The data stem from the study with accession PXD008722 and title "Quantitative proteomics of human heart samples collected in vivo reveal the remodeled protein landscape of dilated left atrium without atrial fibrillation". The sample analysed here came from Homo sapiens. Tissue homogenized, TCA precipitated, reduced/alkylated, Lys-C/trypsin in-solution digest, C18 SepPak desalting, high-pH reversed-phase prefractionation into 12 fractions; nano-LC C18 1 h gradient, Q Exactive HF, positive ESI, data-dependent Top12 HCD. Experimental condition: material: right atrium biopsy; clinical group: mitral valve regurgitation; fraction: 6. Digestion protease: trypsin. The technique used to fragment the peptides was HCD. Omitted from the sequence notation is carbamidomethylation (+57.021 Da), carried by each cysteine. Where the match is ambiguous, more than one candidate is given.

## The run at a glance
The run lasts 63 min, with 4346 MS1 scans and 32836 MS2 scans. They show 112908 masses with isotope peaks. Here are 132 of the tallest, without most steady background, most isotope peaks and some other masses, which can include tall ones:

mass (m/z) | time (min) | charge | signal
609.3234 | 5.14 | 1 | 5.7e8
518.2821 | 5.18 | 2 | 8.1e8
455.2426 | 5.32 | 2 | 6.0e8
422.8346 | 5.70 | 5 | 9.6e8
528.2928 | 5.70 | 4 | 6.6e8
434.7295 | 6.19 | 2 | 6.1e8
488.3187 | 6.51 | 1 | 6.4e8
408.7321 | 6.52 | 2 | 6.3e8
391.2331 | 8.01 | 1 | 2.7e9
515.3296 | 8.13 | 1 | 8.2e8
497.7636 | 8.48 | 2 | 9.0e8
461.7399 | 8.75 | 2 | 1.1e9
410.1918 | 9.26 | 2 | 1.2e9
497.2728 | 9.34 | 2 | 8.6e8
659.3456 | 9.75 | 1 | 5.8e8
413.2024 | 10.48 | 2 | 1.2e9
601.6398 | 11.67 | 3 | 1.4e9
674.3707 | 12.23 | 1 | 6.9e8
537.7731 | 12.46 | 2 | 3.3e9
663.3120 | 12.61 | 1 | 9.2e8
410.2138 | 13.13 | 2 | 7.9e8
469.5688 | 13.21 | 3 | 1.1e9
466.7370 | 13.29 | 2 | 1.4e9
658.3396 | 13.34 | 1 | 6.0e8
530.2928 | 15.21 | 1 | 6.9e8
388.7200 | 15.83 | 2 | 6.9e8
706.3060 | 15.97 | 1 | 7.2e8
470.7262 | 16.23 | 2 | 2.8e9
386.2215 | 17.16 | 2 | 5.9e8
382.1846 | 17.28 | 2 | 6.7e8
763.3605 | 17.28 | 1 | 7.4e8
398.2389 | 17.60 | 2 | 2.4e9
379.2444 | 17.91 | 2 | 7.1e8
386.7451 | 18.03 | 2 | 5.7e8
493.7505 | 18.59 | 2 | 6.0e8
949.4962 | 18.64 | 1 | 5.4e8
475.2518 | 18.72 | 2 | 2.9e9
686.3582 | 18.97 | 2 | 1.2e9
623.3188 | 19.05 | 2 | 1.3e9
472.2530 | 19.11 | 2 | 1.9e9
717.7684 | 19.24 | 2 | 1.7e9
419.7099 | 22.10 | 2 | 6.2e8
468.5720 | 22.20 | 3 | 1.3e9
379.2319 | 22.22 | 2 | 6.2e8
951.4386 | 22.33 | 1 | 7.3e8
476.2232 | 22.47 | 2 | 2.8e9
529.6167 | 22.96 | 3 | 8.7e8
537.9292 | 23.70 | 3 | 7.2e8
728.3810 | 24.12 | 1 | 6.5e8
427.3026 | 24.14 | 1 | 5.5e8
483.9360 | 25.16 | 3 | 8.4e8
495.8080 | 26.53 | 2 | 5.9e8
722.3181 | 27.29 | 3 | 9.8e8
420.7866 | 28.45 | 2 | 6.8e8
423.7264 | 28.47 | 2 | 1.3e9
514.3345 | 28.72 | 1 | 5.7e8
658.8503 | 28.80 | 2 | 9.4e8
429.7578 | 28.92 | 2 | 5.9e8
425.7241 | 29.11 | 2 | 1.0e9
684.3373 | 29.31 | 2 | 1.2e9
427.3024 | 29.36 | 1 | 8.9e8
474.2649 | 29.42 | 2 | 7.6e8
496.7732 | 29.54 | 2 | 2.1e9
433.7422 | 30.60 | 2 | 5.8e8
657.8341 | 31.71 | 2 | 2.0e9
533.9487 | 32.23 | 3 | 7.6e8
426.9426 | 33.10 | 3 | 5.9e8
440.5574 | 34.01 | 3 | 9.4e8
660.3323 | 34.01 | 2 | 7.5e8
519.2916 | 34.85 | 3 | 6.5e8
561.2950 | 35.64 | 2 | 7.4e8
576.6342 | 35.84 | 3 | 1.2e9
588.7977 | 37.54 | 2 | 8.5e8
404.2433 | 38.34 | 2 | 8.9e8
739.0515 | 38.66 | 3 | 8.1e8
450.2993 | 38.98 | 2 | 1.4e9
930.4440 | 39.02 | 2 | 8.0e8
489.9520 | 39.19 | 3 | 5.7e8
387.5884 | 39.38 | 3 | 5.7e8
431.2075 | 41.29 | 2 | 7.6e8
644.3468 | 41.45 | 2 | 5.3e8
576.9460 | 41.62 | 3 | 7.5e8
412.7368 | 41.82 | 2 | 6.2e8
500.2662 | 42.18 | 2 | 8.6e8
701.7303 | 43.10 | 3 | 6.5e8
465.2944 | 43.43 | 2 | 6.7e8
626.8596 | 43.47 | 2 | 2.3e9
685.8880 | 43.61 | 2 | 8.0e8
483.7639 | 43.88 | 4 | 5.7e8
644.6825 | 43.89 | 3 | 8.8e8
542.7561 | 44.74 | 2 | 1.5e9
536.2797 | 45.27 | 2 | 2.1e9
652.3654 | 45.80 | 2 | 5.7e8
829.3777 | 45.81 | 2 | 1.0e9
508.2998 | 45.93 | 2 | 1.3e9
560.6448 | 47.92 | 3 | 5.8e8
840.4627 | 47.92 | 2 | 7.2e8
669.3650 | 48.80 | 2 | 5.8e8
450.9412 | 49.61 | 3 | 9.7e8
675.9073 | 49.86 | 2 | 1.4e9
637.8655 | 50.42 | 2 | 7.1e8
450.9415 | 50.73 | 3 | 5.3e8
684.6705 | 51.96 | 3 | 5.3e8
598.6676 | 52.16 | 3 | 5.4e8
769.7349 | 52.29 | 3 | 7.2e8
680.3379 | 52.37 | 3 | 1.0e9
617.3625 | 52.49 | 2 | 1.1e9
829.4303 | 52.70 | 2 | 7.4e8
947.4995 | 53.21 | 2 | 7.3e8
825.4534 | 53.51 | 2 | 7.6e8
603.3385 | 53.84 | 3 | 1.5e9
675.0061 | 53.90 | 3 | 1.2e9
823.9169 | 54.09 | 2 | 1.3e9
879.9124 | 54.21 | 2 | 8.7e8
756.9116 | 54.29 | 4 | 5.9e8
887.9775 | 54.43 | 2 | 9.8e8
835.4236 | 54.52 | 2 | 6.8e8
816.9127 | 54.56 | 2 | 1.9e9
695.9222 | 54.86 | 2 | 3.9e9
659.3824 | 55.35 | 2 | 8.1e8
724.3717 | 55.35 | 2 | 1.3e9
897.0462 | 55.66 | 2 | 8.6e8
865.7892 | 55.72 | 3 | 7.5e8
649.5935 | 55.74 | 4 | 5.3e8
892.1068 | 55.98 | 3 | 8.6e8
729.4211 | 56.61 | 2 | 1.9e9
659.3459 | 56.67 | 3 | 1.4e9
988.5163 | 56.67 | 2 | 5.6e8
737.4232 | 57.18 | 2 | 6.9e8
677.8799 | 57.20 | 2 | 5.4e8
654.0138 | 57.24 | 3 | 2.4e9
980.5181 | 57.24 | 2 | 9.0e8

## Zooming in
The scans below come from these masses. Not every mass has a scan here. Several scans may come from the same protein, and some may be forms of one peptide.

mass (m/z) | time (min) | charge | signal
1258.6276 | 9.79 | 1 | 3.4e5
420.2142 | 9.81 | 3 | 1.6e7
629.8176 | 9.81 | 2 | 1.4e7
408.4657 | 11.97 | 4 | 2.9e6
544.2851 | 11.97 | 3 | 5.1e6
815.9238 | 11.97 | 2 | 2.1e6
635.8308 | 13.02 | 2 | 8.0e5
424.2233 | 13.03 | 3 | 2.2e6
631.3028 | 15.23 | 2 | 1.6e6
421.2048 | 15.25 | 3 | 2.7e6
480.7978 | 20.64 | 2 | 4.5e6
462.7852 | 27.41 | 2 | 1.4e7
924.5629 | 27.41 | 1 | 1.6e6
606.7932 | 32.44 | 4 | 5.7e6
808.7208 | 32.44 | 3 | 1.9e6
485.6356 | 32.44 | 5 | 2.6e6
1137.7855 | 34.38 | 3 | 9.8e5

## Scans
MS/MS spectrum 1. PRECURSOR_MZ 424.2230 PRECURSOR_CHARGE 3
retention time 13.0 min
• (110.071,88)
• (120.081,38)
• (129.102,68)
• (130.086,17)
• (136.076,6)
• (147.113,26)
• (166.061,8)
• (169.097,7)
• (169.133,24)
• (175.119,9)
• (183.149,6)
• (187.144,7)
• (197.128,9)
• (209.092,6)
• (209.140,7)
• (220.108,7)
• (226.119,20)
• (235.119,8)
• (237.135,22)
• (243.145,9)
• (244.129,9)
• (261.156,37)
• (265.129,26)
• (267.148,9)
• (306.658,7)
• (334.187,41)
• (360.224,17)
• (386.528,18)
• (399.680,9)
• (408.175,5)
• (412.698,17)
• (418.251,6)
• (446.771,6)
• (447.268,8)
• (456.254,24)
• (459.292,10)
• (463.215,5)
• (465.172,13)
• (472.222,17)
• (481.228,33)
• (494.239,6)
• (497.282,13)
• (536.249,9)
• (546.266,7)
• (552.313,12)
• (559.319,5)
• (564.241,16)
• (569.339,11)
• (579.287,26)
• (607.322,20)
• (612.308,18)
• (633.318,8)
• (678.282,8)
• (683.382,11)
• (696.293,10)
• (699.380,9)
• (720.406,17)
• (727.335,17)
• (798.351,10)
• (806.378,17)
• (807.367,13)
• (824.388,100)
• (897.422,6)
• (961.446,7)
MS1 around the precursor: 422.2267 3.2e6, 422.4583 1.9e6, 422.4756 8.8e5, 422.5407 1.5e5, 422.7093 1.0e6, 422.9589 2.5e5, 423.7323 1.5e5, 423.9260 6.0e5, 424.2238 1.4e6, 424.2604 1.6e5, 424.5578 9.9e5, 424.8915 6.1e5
Ions assigned: 147.113 y1, 261.156 y2, 360.224 y3, 497.282 y4, 612.308 y5, 306.658 y5++, 727.335 y6, 824.388 y7, 412.698 y7++, 961.446 y8, 481.228 y8++, 579.287 y10++, 386.528 y10+++, 447.268 b4, 129.102 y1-H2O, 130.086 y1-NH3, 243.145 y2-H2O, 244.129 y2-NH3, 806.378 y7-H2O, 807.367 y7-NH3, 472.222 y8-H2O++, 183.149 a2, 169.133 int(PV-CO), 197.128 int(PV), 209.140 int(VH-CO), 235.119 int(HP), 237.135 int(VH), 334.187 int(PVH), 465.172 int(HPN[Deamidated]D), 546.266 int(PVHPN[Deamidated]), 564.241 int(PN[Deamidated]DHV), 678.282 int(PN[Deamidated]DHVN), 110.071 imm. H
Best hit: IPVHPN[Deamidated]DHVNK [99%]
From: Fumarate hydratase, mitochondrial (FH, P07954)

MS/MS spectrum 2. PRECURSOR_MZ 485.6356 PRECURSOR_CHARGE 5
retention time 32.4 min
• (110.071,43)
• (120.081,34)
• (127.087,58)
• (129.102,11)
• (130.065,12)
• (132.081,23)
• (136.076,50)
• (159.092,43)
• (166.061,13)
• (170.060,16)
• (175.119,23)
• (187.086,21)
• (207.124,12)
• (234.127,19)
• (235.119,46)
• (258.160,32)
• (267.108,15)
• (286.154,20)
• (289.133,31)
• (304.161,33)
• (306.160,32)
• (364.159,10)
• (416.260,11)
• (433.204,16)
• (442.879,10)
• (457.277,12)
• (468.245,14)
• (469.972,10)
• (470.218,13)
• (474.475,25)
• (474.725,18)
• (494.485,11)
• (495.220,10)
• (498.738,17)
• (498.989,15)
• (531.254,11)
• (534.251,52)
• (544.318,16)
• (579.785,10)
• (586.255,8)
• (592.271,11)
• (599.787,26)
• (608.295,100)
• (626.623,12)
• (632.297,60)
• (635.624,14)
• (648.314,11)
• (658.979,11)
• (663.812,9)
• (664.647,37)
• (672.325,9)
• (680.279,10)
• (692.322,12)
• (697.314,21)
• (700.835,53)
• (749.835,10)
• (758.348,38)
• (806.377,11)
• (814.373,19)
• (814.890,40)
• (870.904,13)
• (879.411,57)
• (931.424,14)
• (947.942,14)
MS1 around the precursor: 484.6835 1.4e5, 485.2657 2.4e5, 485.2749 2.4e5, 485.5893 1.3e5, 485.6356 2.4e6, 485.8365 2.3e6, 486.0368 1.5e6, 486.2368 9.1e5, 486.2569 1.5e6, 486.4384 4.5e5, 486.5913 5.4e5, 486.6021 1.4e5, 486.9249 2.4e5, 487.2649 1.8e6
Ions assigned: 175.119 y1, 304.161 y2, 433.204 y3, 534.251 y4, 697.314 y5, 931.424 y7, 579.785 y9++, 608.295 y10++, 672.325 y11++, 700.835 y12++, 758.348 y13++, 814.890 y14++, 879.411 y15++, 947.942 y16++, 632.297 y16+++, 286.154 b2, 599.787 y10-NH3++, 663.812 y11-NH3++, 692.322 y12-NH3++, 749.835 y13-NH3++, 806.377 y14-NH3++, 870.904 y15-NH3++, 258.160 a2, 207.124 int(PH-CO), 235.119 int(PH), 267.108 int(HE), 364.159 int(PHE), 495.220 int(HELD), 592.271 int(PHELD), 110.071 imm. H, 120.081 imm. F, 136.076 imm. Y, 159.092 imm. W
Best hit: VWFPHELDGQGARPHYTEER [99%]
From: Microtubule-associated protein 1A (MAP1A, P78559)

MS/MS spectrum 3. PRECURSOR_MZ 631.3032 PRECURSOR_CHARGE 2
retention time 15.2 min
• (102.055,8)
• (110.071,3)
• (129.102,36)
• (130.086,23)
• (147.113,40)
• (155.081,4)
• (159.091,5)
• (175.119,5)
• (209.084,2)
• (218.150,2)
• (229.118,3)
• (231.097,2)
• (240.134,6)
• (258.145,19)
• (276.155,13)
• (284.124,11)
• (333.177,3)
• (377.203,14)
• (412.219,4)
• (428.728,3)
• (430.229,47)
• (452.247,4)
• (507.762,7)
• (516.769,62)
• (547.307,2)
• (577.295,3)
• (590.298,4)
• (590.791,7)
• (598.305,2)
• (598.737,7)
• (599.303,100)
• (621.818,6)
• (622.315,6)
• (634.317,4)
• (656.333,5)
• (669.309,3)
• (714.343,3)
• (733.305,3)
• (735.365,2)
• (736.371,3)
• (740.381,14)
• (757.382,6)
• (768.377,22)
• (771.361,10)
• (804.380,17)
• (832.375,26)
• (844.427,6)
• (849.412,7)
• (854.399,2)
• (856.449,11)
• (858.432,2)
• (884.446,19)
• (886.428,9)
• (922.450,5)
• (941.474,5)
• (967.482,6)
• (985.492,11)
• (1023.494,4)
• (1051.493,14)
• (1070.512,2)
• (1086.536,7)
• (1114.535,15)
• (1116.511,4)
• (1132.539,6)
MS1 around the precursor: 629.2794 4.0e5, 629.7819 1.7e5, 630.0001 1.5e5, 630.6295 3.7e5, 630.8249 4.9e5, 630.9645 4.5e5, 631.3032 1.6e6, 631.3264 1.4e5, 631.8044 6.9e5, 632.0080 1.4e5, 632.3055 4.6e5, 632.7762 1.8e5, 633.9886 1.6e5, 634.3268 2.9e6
Ions assigned: 147.113 y1, 276.155 y2, 333.177 y3, 430.229 y4, 733.305 b5, 832.375 b6, 129.102 y1-H2O, 130.086 y1-NH3, 258.145 y2-H2O, 412.219 y4-H2O, 669.309 b5-CH4SO, 768.377 b6-CH4SO, 922.450 b8-CH4SO, 1051.493 b9-CH4SO, 804.380 a6, 599.303 precursor-CH4SO++, 284.124 int(PGE), 102.055 imm. E, 159.091 imm. W
Best hit: WM[Oxidation]RENVPGEK [99%]
From: SH3 domain-binding glutamic acid-rich protein (SH3BGR, P55822)
Probable second peptide in the scan: LDEREAGITEK [z=2] - 229.118 b2, 377.203 y3, 547.307 y5, 714.343 b6, 771.361 b7, 884.446 b8, 985.492 b9, 1114.535 b10

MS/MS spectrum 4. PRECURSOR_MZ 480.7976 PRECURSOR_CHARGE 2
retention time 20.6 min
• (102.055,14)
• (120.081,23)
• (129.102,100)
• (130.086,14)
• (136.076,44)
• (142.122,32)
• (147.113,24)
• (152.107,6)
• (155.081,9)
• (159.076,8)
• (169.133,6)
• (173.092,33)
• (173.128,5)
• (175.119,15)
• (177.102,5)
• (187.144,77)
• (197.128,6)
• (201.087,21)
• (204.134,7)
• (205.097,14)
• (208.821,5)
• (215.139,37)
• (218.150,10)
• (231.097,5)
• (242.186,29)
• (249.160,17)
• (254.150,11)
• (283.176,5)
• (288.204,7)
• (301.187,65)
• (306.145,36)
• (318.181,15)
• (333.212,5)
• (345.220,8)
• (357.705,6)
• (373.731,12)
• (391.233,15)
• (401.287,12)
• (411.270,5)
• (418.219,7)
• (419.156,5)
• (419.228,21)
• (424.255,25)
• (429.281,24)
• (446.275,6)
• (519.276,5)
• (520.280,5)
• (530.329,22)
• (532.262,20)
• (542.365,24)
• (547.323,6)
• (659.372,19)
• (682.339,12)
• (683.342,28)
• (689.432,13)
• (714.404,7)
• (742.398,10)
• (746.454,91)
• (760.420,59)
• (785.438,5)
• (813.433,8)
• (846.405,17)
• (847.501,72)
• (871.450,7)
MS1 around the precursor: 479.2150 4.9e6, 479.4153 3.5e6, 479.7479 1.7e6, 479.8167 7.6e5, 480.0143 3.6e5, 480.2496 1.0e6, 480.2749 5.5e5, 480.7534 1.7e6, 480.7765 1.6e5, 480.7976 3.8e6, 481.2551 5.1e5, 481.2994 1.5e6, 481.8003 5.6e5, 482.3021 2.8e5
Ions assigned: 147.113 y1, 204.134 y2, 301.187 y3, 429.281 y4, 542.365 y5, 689.432 y6, 345.220 y6++, 746.454 y7, 373.731 y7++, 847.501 y8, 424.255 y8++, 215.139 b2, 419.228 b4, 129.102 y1-H2O, 130.086 y1-NH3, 283.176 y3-H2O, 411.270 y4-H2O, 197.128 b2-H2O, 254.150 b3-H2O, 187.144 a2, 391.233 a4, 155.081 int(PG), 159.076 int(TG), 177.102 int(GF-CO), 205.097 int(GF), 242.186 int(LK), 306.145 int(TGF), 318.181 int(GFL), 446.275 int(GFLK), 120.081 imm. F
Best hit: ITGFLKPGK [99%]
From: Lipopolysaccharide-binding protein (LBP, P18428)
Probable second peptide in the scan: NFRNPLAK [z=2] - 218.150 y2, 418.219 b3, 532.262 b4, 742.398 b6, 813.433 b7

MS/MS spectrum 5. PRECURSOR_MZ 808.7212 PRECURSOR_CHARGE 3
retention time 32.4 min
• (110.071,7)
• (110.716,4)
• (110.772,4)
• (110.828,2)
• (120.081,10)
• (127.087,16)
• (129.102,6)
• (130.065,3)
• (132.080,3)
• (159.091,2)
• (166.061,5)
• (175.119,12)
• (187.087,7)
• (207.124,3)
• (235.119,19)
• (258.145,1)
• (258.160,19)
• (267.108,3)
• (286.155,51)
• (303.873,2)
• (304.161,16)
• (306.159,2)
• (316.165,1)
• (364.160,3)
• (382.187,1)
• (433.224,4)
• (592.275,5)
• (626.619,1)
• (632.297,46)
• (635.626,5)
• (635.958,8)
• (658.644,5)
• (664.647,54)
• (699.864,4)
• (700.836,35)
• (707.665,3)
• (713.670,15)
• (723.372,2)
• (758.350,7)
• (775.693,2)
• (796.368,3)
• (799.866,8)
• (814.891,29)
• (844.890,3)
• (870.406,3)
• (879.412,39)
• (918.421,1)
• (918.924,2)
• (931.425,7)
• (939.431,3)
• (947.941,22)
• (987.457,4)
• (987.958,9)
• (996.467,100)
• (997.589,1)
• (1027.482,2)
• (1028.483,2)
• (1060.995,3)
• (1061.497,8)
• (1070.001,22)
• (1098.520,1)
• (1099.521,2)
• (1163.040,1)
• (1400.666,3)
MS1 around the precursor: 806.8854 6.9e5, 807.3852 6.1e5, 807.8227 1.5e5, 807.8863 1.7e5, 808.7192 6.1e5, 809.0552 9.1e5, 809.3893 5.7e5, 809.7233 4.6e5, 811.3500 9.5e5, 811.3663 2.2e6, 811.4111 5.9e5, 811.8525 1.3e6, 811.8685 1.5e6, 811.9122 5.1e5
Same neutral mass as scan 2, in a different charge state and at about the same time. The peaks in common include scan 2's y1, y2, y7, y12++, y13++, y14++, y15++ and y16++.
Ions assigned: 175.119 y1, 304.161 y2, 931.425 y7, 1400.666 y12, 700.836 y12++, 758.350 y13++, 814.891 y14++, 879.412 y15++, 947.941 y16++, 664.647 y17+++, 1070.001 y18++, 713.670 y18+++, 1163.040 y19++, 775.693 y19+++, 286.155 b2, 433.224 b3, 1060.995 b18++, 870.406 y15-H2O++, 939.431 y16-NH3++, 1061.497 y18-NH3++, 987.958 b17-NH3++, 258.160 a2, 207.124 int(PH-CO), 235.119 int(PH), 267.108 int(HE), 364.160 int(PHE), 382.187 int(FPH), 592.275 int(PHELD), 110.071 imm. H, 120.081 imm. F, 159.091 imm. W
Best hit: VWFPHELDGQGARPHYTEER [99%]
From: Microtubule-associated protein 1A (MAP1A, P78559)

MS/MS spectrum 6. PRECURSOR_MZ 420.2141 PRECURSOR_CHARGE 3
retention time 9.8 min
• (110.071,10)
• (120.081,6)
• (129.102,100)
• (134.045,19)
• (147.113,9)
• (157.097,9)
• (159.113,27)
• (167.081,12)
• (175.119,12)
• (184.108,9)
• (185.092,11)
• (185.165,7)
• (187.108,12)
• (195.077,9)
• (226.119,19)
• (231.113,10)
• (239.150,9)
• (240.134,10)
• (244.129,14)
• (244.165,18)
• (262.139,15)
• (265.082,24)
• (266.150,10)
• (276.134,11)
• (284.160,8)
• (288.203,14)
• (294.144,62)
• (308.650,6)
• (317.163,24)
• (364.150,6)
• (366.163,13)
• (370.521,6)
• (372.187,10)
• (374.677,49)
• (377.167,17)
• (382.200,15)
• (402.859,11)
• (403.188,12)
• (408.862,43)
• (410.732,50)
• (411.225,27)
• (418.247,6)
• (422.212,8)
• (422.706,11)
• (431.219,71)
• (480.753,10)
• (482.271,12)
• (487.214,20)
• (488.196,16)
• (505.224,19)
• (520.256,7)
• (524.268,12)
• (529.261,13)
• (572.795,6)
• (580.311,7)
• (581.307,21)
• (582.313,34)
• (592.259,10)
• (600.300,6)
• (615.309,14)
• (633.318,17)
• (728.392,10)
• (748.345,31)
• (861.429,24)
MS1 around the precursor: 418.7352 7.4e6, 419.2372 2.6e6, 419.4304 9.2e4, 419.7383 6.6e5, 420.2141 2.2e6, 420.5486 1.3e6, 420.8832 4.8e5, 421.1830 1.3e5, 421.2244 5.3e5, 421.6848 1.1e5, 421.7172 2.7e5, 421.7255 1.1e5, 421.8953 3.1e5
Ions assigned: 134.045 y1, 262.139 y2, 377.167 y3, 505.224 y4, 633.318 y5, 317.163 y5++, 748.345 y6, 374.677 y6++, 861.429 y7, 431.219 y7++, 480.753 y8++, 524.268 y9++, 572.795 y10++, 382.200 y10+++, 244.129 y2-H2O, 487.214 y4-H2O, 488.196 y4-NH3, 615.309 y5-H2O, 308.650 y5-NH3++, 366.163 y6-NH3++, 422.212 y7-H2O++, 422.706 y7-NH3++, 195.077 b2-NH3, 184.108 a2, 266.150 int(PSV-H2O), 284.160 int(PSV), 372.187 int(DKQ)
Best hit: NPSVIDKQDKD [99%]
From: Complex I assembly factor TIMMDC1, mitochondrial (TIMMDC1, Q9NPL8)

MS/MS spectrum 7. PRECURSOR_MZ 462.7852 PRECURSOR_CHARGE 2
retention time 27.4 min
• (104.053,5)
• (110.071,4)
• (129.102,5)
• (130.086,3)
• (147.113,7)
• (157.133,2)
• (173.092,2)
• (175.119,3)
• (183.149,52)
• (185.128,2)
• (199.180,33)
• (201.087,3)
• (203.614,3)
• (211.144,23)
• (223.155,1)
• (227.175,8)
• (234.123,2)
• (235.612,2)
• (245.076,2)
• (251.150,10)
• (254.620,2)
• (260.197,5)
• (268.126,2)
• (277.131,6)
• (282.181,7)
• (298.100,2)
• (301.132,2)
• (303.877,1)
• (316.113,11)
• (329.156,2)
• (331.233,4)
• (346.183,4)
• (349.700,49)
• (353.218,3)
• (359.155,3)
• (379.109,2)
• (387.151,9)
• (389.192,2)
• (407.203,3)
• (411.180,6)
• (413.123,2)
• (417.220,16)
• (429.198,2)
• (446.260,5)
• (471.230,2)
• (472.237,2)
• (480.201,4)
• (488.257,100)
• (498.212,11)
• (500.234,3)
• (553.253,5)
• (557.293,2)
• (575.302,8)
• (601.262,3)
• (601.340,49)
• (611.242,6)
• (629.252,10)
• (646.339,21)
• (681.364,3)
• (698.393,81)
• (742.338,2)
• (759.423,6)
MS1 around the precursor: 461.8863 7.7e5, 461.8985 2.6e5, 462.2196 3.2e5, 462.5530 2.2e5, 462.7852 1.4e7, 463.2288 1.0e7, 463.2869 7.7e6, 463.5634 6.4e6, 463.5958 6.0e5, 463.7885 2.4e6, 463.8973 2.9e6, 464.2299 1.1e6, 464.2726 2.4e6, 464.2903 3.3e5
Ions assigned: 175.119 y1, 346.183 y3, 417.220 y4, 488.257 y5, 601.340 y6, 698.393 y7, 349.700 y7++, 227.175 b2, 329.156 y3-NH3, 471.230 y5-NH3, 681.364 y7-NH3, 199.180 a2, 157.133 int(LA-CO), 183.149 int(LP-CO), 185.128 int(LA), 211.144 int(LP), 282.181 int(PLA), 353.218 int(PLAA)
Best hit: LLPLAANGR [99%]
From: UPF0598 protein C8orf82 (C8orf82, Q6P1X6)
Probable second peptide in the scan: LHCSMLAEDAIK [z=3] - 147.113 y1, 251.150 b2, 260.197 y2, 331.233 y3, 411.180 b3, 446.260 y4, 498.212 b4, 575.302 y5, 629.252 b5, 646.339 y6, 742.338 b6, 759.423 y7

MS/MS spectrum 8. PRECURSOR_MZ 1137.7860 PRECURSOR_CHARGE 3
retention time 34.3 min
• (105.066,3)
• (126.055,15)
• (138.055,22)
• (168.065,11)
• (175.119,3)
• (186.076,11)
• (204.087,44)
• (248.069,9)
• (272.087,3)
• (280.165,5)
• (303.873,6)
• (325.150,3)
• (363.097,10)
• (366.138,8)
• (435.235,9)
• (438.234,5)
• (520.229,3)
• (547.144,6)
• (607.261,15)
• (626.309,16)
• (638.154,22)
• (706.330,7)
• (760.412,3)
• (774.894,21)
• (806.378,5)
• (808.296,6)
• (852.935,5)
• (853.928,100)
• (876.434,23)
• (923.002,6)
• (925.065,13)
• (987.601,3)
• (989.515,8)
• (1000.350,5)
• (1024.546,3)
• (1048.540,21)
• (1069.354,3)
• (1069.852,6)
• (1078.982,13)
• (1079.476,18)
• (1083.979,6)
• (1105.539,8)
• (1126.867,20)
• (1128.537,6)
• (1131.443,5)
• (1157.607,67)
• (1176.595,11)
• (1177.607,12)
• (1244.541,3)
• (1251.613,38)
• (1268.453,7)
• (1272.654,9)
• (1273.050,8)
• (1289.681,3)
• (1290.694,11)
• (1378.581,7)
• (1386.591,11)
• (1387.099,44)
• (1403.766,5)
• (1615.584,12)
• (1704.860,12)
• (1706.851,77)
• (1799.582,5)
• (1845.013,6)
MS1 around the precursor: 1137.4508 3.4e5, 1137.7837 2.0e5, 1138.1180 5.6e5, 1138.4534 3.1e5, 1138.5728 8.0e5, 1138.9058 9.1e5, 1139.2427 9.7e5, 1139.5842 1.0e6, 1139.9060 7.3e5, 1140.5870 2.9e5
Ions assigned: 175.119 y1, 520.229 y4, 607.261 y5, 706.330 y6, 876.434 y8, 989.515 y9, 1157.607 y11, 806.378 y15++, 1078.982 y20++, 1386.591 y26++, 248.069 b2, 363.097 b3, 638.154 b5, 1069.354 b19++, 1126.867 b20++, 1131.443 precursor-NH3+++, 1069.852 b19++ isotope, 1079.476 y20++ isotope, 1387.099 y26++ isotope
Best hit: SCDCDPMGSQDGGRCDSHDDPALGLVSGQCR at M+2 [90%]
From: Laminin subunit beta-2 (LAMB2, P55268)

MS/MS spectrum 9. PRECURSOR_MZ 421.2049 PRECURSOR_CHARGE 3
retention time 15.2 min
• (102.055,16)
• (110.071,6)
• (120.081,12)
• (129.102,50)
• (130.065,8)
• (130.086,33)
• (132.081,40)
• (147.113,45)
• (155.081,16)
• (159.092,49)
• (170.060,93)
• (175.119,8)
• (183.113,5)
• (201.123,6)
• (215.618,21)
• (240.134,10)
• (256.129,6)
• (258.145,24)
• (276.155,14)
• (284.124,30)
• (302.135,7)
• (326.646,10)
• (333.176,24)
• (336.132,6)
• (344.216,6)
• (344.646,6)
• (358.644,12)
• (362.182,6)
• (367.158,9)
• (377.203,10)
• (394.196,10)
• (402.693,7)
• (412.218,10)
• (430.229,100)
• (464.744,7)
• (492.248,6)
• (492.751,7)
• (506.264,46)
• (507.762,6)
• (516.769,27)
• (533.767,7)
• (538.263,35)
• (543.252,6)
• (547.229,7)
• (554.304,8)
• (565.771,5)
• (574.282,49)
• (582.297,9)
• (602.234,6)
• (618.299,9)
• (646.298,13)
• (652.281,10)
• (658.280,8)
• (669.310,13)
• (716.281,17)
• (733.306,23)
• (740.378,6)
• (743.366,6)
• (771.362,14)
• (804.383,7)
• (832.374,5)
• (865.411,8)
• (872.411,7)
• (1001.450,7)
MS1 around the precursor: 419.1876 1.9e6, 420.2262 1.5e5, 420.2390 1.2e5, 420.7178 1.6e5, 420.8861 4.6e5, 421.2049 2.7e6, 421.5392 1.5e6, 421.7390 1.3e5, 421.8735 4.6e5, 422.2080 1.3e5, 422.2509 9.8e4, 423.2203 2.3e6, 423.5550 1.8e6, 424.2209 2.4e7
The same neutral mass as scan 3, in a different charge state and at about the same time. The peaks in common include scan 3's b5, b6, y1, y2, y3 and y4.
Ions assigned: 147.113 y1, 276.155 y2, 333.176 y3, 430.229 y4, 215.618 y4++, 464.744 y8++, 538.263 y9++, 733.306 b5, 367.158 b5++, 832.374 b6, 129.102 y1-H2O, 130.086 y1-NH3, 258.145 y2-H2O, 412.218 y4-H2O, 506.264 y9-CH4SO++, 602.234 b4-NH3, 669.310 b5-CH4SO, 716.281 b5-NH3, 358.644 b5-NH3++, 804.383 a6, 284.124 int(PGE), 547.229 int(M[Oxidation]REN), 102.055 imm. E, 159.092 imm. W
Best hit: WM[Oxidation]RENVPGEK [99%]
From: SH3 domain-binding glutamic acid-rich protein (SH3BGR, P55822)

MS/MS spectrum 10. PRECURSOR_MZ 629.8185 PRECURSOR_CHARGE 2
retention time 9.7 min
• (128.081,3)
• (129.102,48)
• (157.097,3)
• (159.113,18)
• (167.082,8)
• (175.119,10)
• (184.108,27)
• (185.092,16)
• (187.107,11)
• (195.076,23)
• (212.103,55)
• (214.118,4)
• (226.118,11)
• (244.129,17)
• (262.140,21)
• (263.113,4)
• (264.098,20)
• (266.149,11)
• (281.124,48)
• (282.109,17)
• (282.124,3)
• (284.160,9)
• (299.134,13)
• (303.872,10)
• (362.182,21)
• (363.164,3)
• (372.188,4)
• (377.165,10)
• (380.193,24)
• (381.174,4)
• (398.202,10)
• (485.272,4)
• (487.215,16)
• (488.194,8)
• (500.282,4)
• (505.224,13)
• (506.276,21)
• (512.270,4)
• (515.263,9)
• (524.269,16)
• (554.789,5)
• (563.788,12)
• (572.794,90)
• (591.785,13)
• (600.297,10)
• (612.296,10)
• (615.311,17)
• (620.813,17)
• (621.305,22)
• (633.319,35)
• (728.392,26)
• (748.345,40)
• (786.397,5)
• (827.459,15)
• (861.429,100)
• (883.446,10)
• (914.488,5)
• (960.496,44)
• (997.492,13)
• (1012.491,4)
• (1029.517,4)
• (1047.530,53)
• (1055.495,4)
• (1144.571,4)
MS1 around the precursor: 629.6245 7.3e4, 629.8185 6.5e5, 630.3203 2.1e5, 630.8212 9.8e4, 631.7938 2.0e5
Same neutral mass as scan 6, in a different charge state and at about the same time. Shared peaks include that scan's y2, y3, y4, y5, y6, y7, y9++ and y10++.
Ions assigned: 262.140 y2, 377.165 y3, 505.224 y4, 633.319 y5, 748.345 y6, 861.429 y7, 960.496 y8, 1047.530 y9, 524.269 y9++, 572.794 y10++, 212.103 b2, 299.134 b3, 398.202 b4, 997.492 b9, 244.129 y2-H2O, 487.215 y4-H2O, 488.194 y4-NH3, 615.311 y5-H2O, 1029.517 y9-H2O, 515.263 y9-H2O++, 563.788 y10-H2O++, 195.076 b2-NH3, 281.124 b3-H2O, 282.109 b3-NH3, 380.193 b4-H2O, 381.174 b4-NH3, 554.789 b10-NH3++, 184.108 a2, 620.813 precursor-H2O++, 621.305 precursor-NH3++, 157.097 int(PS-CO), 159.113 int(SV-CO), 167.082 int(PS-H2O), 185.092 int(PS), 187.107 int(SV), 266.149 int(PSV-H2O), 284.160 int(PSV), 372.188 int(DKQ), 485.272 int(IDKQ), 500.282 int(KQDK), 512.270 int(PSVID)
Best hit: NPSVIDKQDKD [99%]
From: Complex I assembly factor TIMMDC1, mitochondrial (TIMMDC1, Q9NPL8)

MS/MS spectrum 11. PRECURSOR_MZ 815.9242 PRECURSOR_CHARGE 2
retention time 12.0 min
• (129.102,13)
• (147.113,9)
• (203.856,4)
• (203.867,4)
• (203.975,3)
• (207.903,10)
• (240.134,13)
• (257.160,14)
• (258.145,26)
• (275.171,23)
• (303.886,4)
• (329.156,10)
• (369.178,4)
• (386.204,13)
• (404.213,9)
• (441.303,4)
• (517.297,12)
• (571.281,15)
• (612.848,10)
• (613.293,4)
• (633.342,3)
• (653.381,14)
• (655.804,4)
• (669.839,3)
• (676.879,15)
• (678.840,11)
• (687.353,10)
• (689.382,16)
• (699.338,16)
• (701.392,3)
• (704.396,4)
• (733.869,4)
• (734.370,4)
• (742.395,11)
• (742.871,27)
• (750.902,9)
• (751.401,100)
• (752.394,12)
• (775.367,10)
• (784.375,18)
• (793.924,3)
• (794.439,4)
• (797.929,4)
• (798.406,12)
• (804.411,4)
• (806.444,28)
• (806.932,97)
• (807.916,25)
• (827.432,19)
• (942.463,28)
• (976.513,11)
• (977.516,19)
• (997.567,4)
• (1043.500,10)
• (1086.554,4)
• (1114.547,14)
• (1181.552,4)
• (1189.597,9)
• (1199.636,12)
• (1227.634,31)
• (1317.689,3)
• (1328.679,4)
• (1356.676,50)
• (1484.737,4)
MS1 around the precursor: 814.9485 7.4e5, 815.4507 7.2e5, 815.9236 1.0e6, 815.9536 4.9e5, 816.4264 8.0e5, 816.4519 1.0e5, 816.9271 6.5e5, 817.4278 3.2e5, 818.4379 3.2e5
Ions assigned: 147.113 y1, 275.171 y2, 404.213 y3, 517.297 y4, 689.382 y6, 804.411 y7, 1189.597 y10, 329.156 b3, 571.281 b5, 699.338 b6, 827.432 b7, 942.463 b8, 1043.500 b9, 1114.547 b10, 1227.634 b11, 1356.676 b12, 678.840 b12++, 1484.737 b13, 742.871 b13++, 129.102 y1-H2O, 257.160 y2-H2O, 258.145 y2-NH3, 386.204 y3-H2O, 669.839 b12-H2O++, 733.869 b13-H2O++, 1086.554 a10, 1199.636 a11, 1328.679 a12, 734.370 b13-H2O++ isotope
Best hit: GRDLEQKDTALEQK [99%]
From: Microtubule-associated protein 1A (MAP1A, P78559)

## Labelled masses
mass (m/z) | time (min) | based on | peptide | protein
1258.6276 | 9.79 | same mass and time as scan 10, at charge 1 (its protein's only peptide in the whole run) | NPSVIDKQDKD | TIMMDC1 (rests on one peptide)
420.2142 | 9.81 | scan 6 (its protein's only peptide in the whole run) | NPSVIDKQDKD | TIMMDC1 (rests on one peptide)
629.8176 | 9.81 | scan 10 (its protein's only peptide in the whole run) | NPSVIDKQDKD | TIMMDC1 (rests on one peptide)
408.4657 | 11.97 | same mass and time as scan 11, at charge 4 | GRDLEQKDTALEQK | MAP1A
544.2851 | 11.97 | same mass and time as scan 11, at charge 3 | GRDLEQKDTALEQK | MAP1A
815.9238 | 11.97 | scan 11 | GRDLEQKDTALEQK | MAP1A
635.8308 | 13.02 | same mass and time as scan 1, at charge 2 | IPVHPN[Deamidated]DHVNK | FH
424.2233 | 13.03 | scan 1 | IPVHPN[Deamidated]DHVNK | FH
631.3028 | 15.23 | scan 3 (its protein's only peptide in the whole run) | WM[Oxidation]RENVPGEK | SH3BGR (rests on one peptide)
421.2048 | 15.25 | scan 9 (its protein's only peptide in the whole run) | WM[Oxidation]RENVPGEK | SH3BGR (rests on one peptide)
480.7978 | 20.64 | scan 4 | ITGFLKPGK | LBP
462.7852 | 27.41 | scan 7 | LLPLAANGR | C8orf82
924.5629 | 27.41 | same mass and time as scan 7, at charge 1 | LLPLAANGR | C8orf82
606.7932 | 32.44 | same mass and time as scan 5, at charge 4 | VWFPHELDGQGARPHYTEER | MAP1A
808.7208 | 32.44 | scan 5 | VWFPHELDGQGARPHYTEER | MAP1A
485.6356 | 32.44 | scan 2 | VWFPHELDGQGARPHYTEER | MAP1A
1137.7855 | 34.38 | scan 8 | SCDCDPMGSQDGGRCDSHDDPALGLVSGQCR at M+2 | LAMB2

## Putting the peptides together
- Scans 2, 5 and 11: 2 peptides of Microtubule-associated protein 1A (MAP1A, P78559). These scans cover residues 1412-1425 and 1706-1725 of its 2803 residues.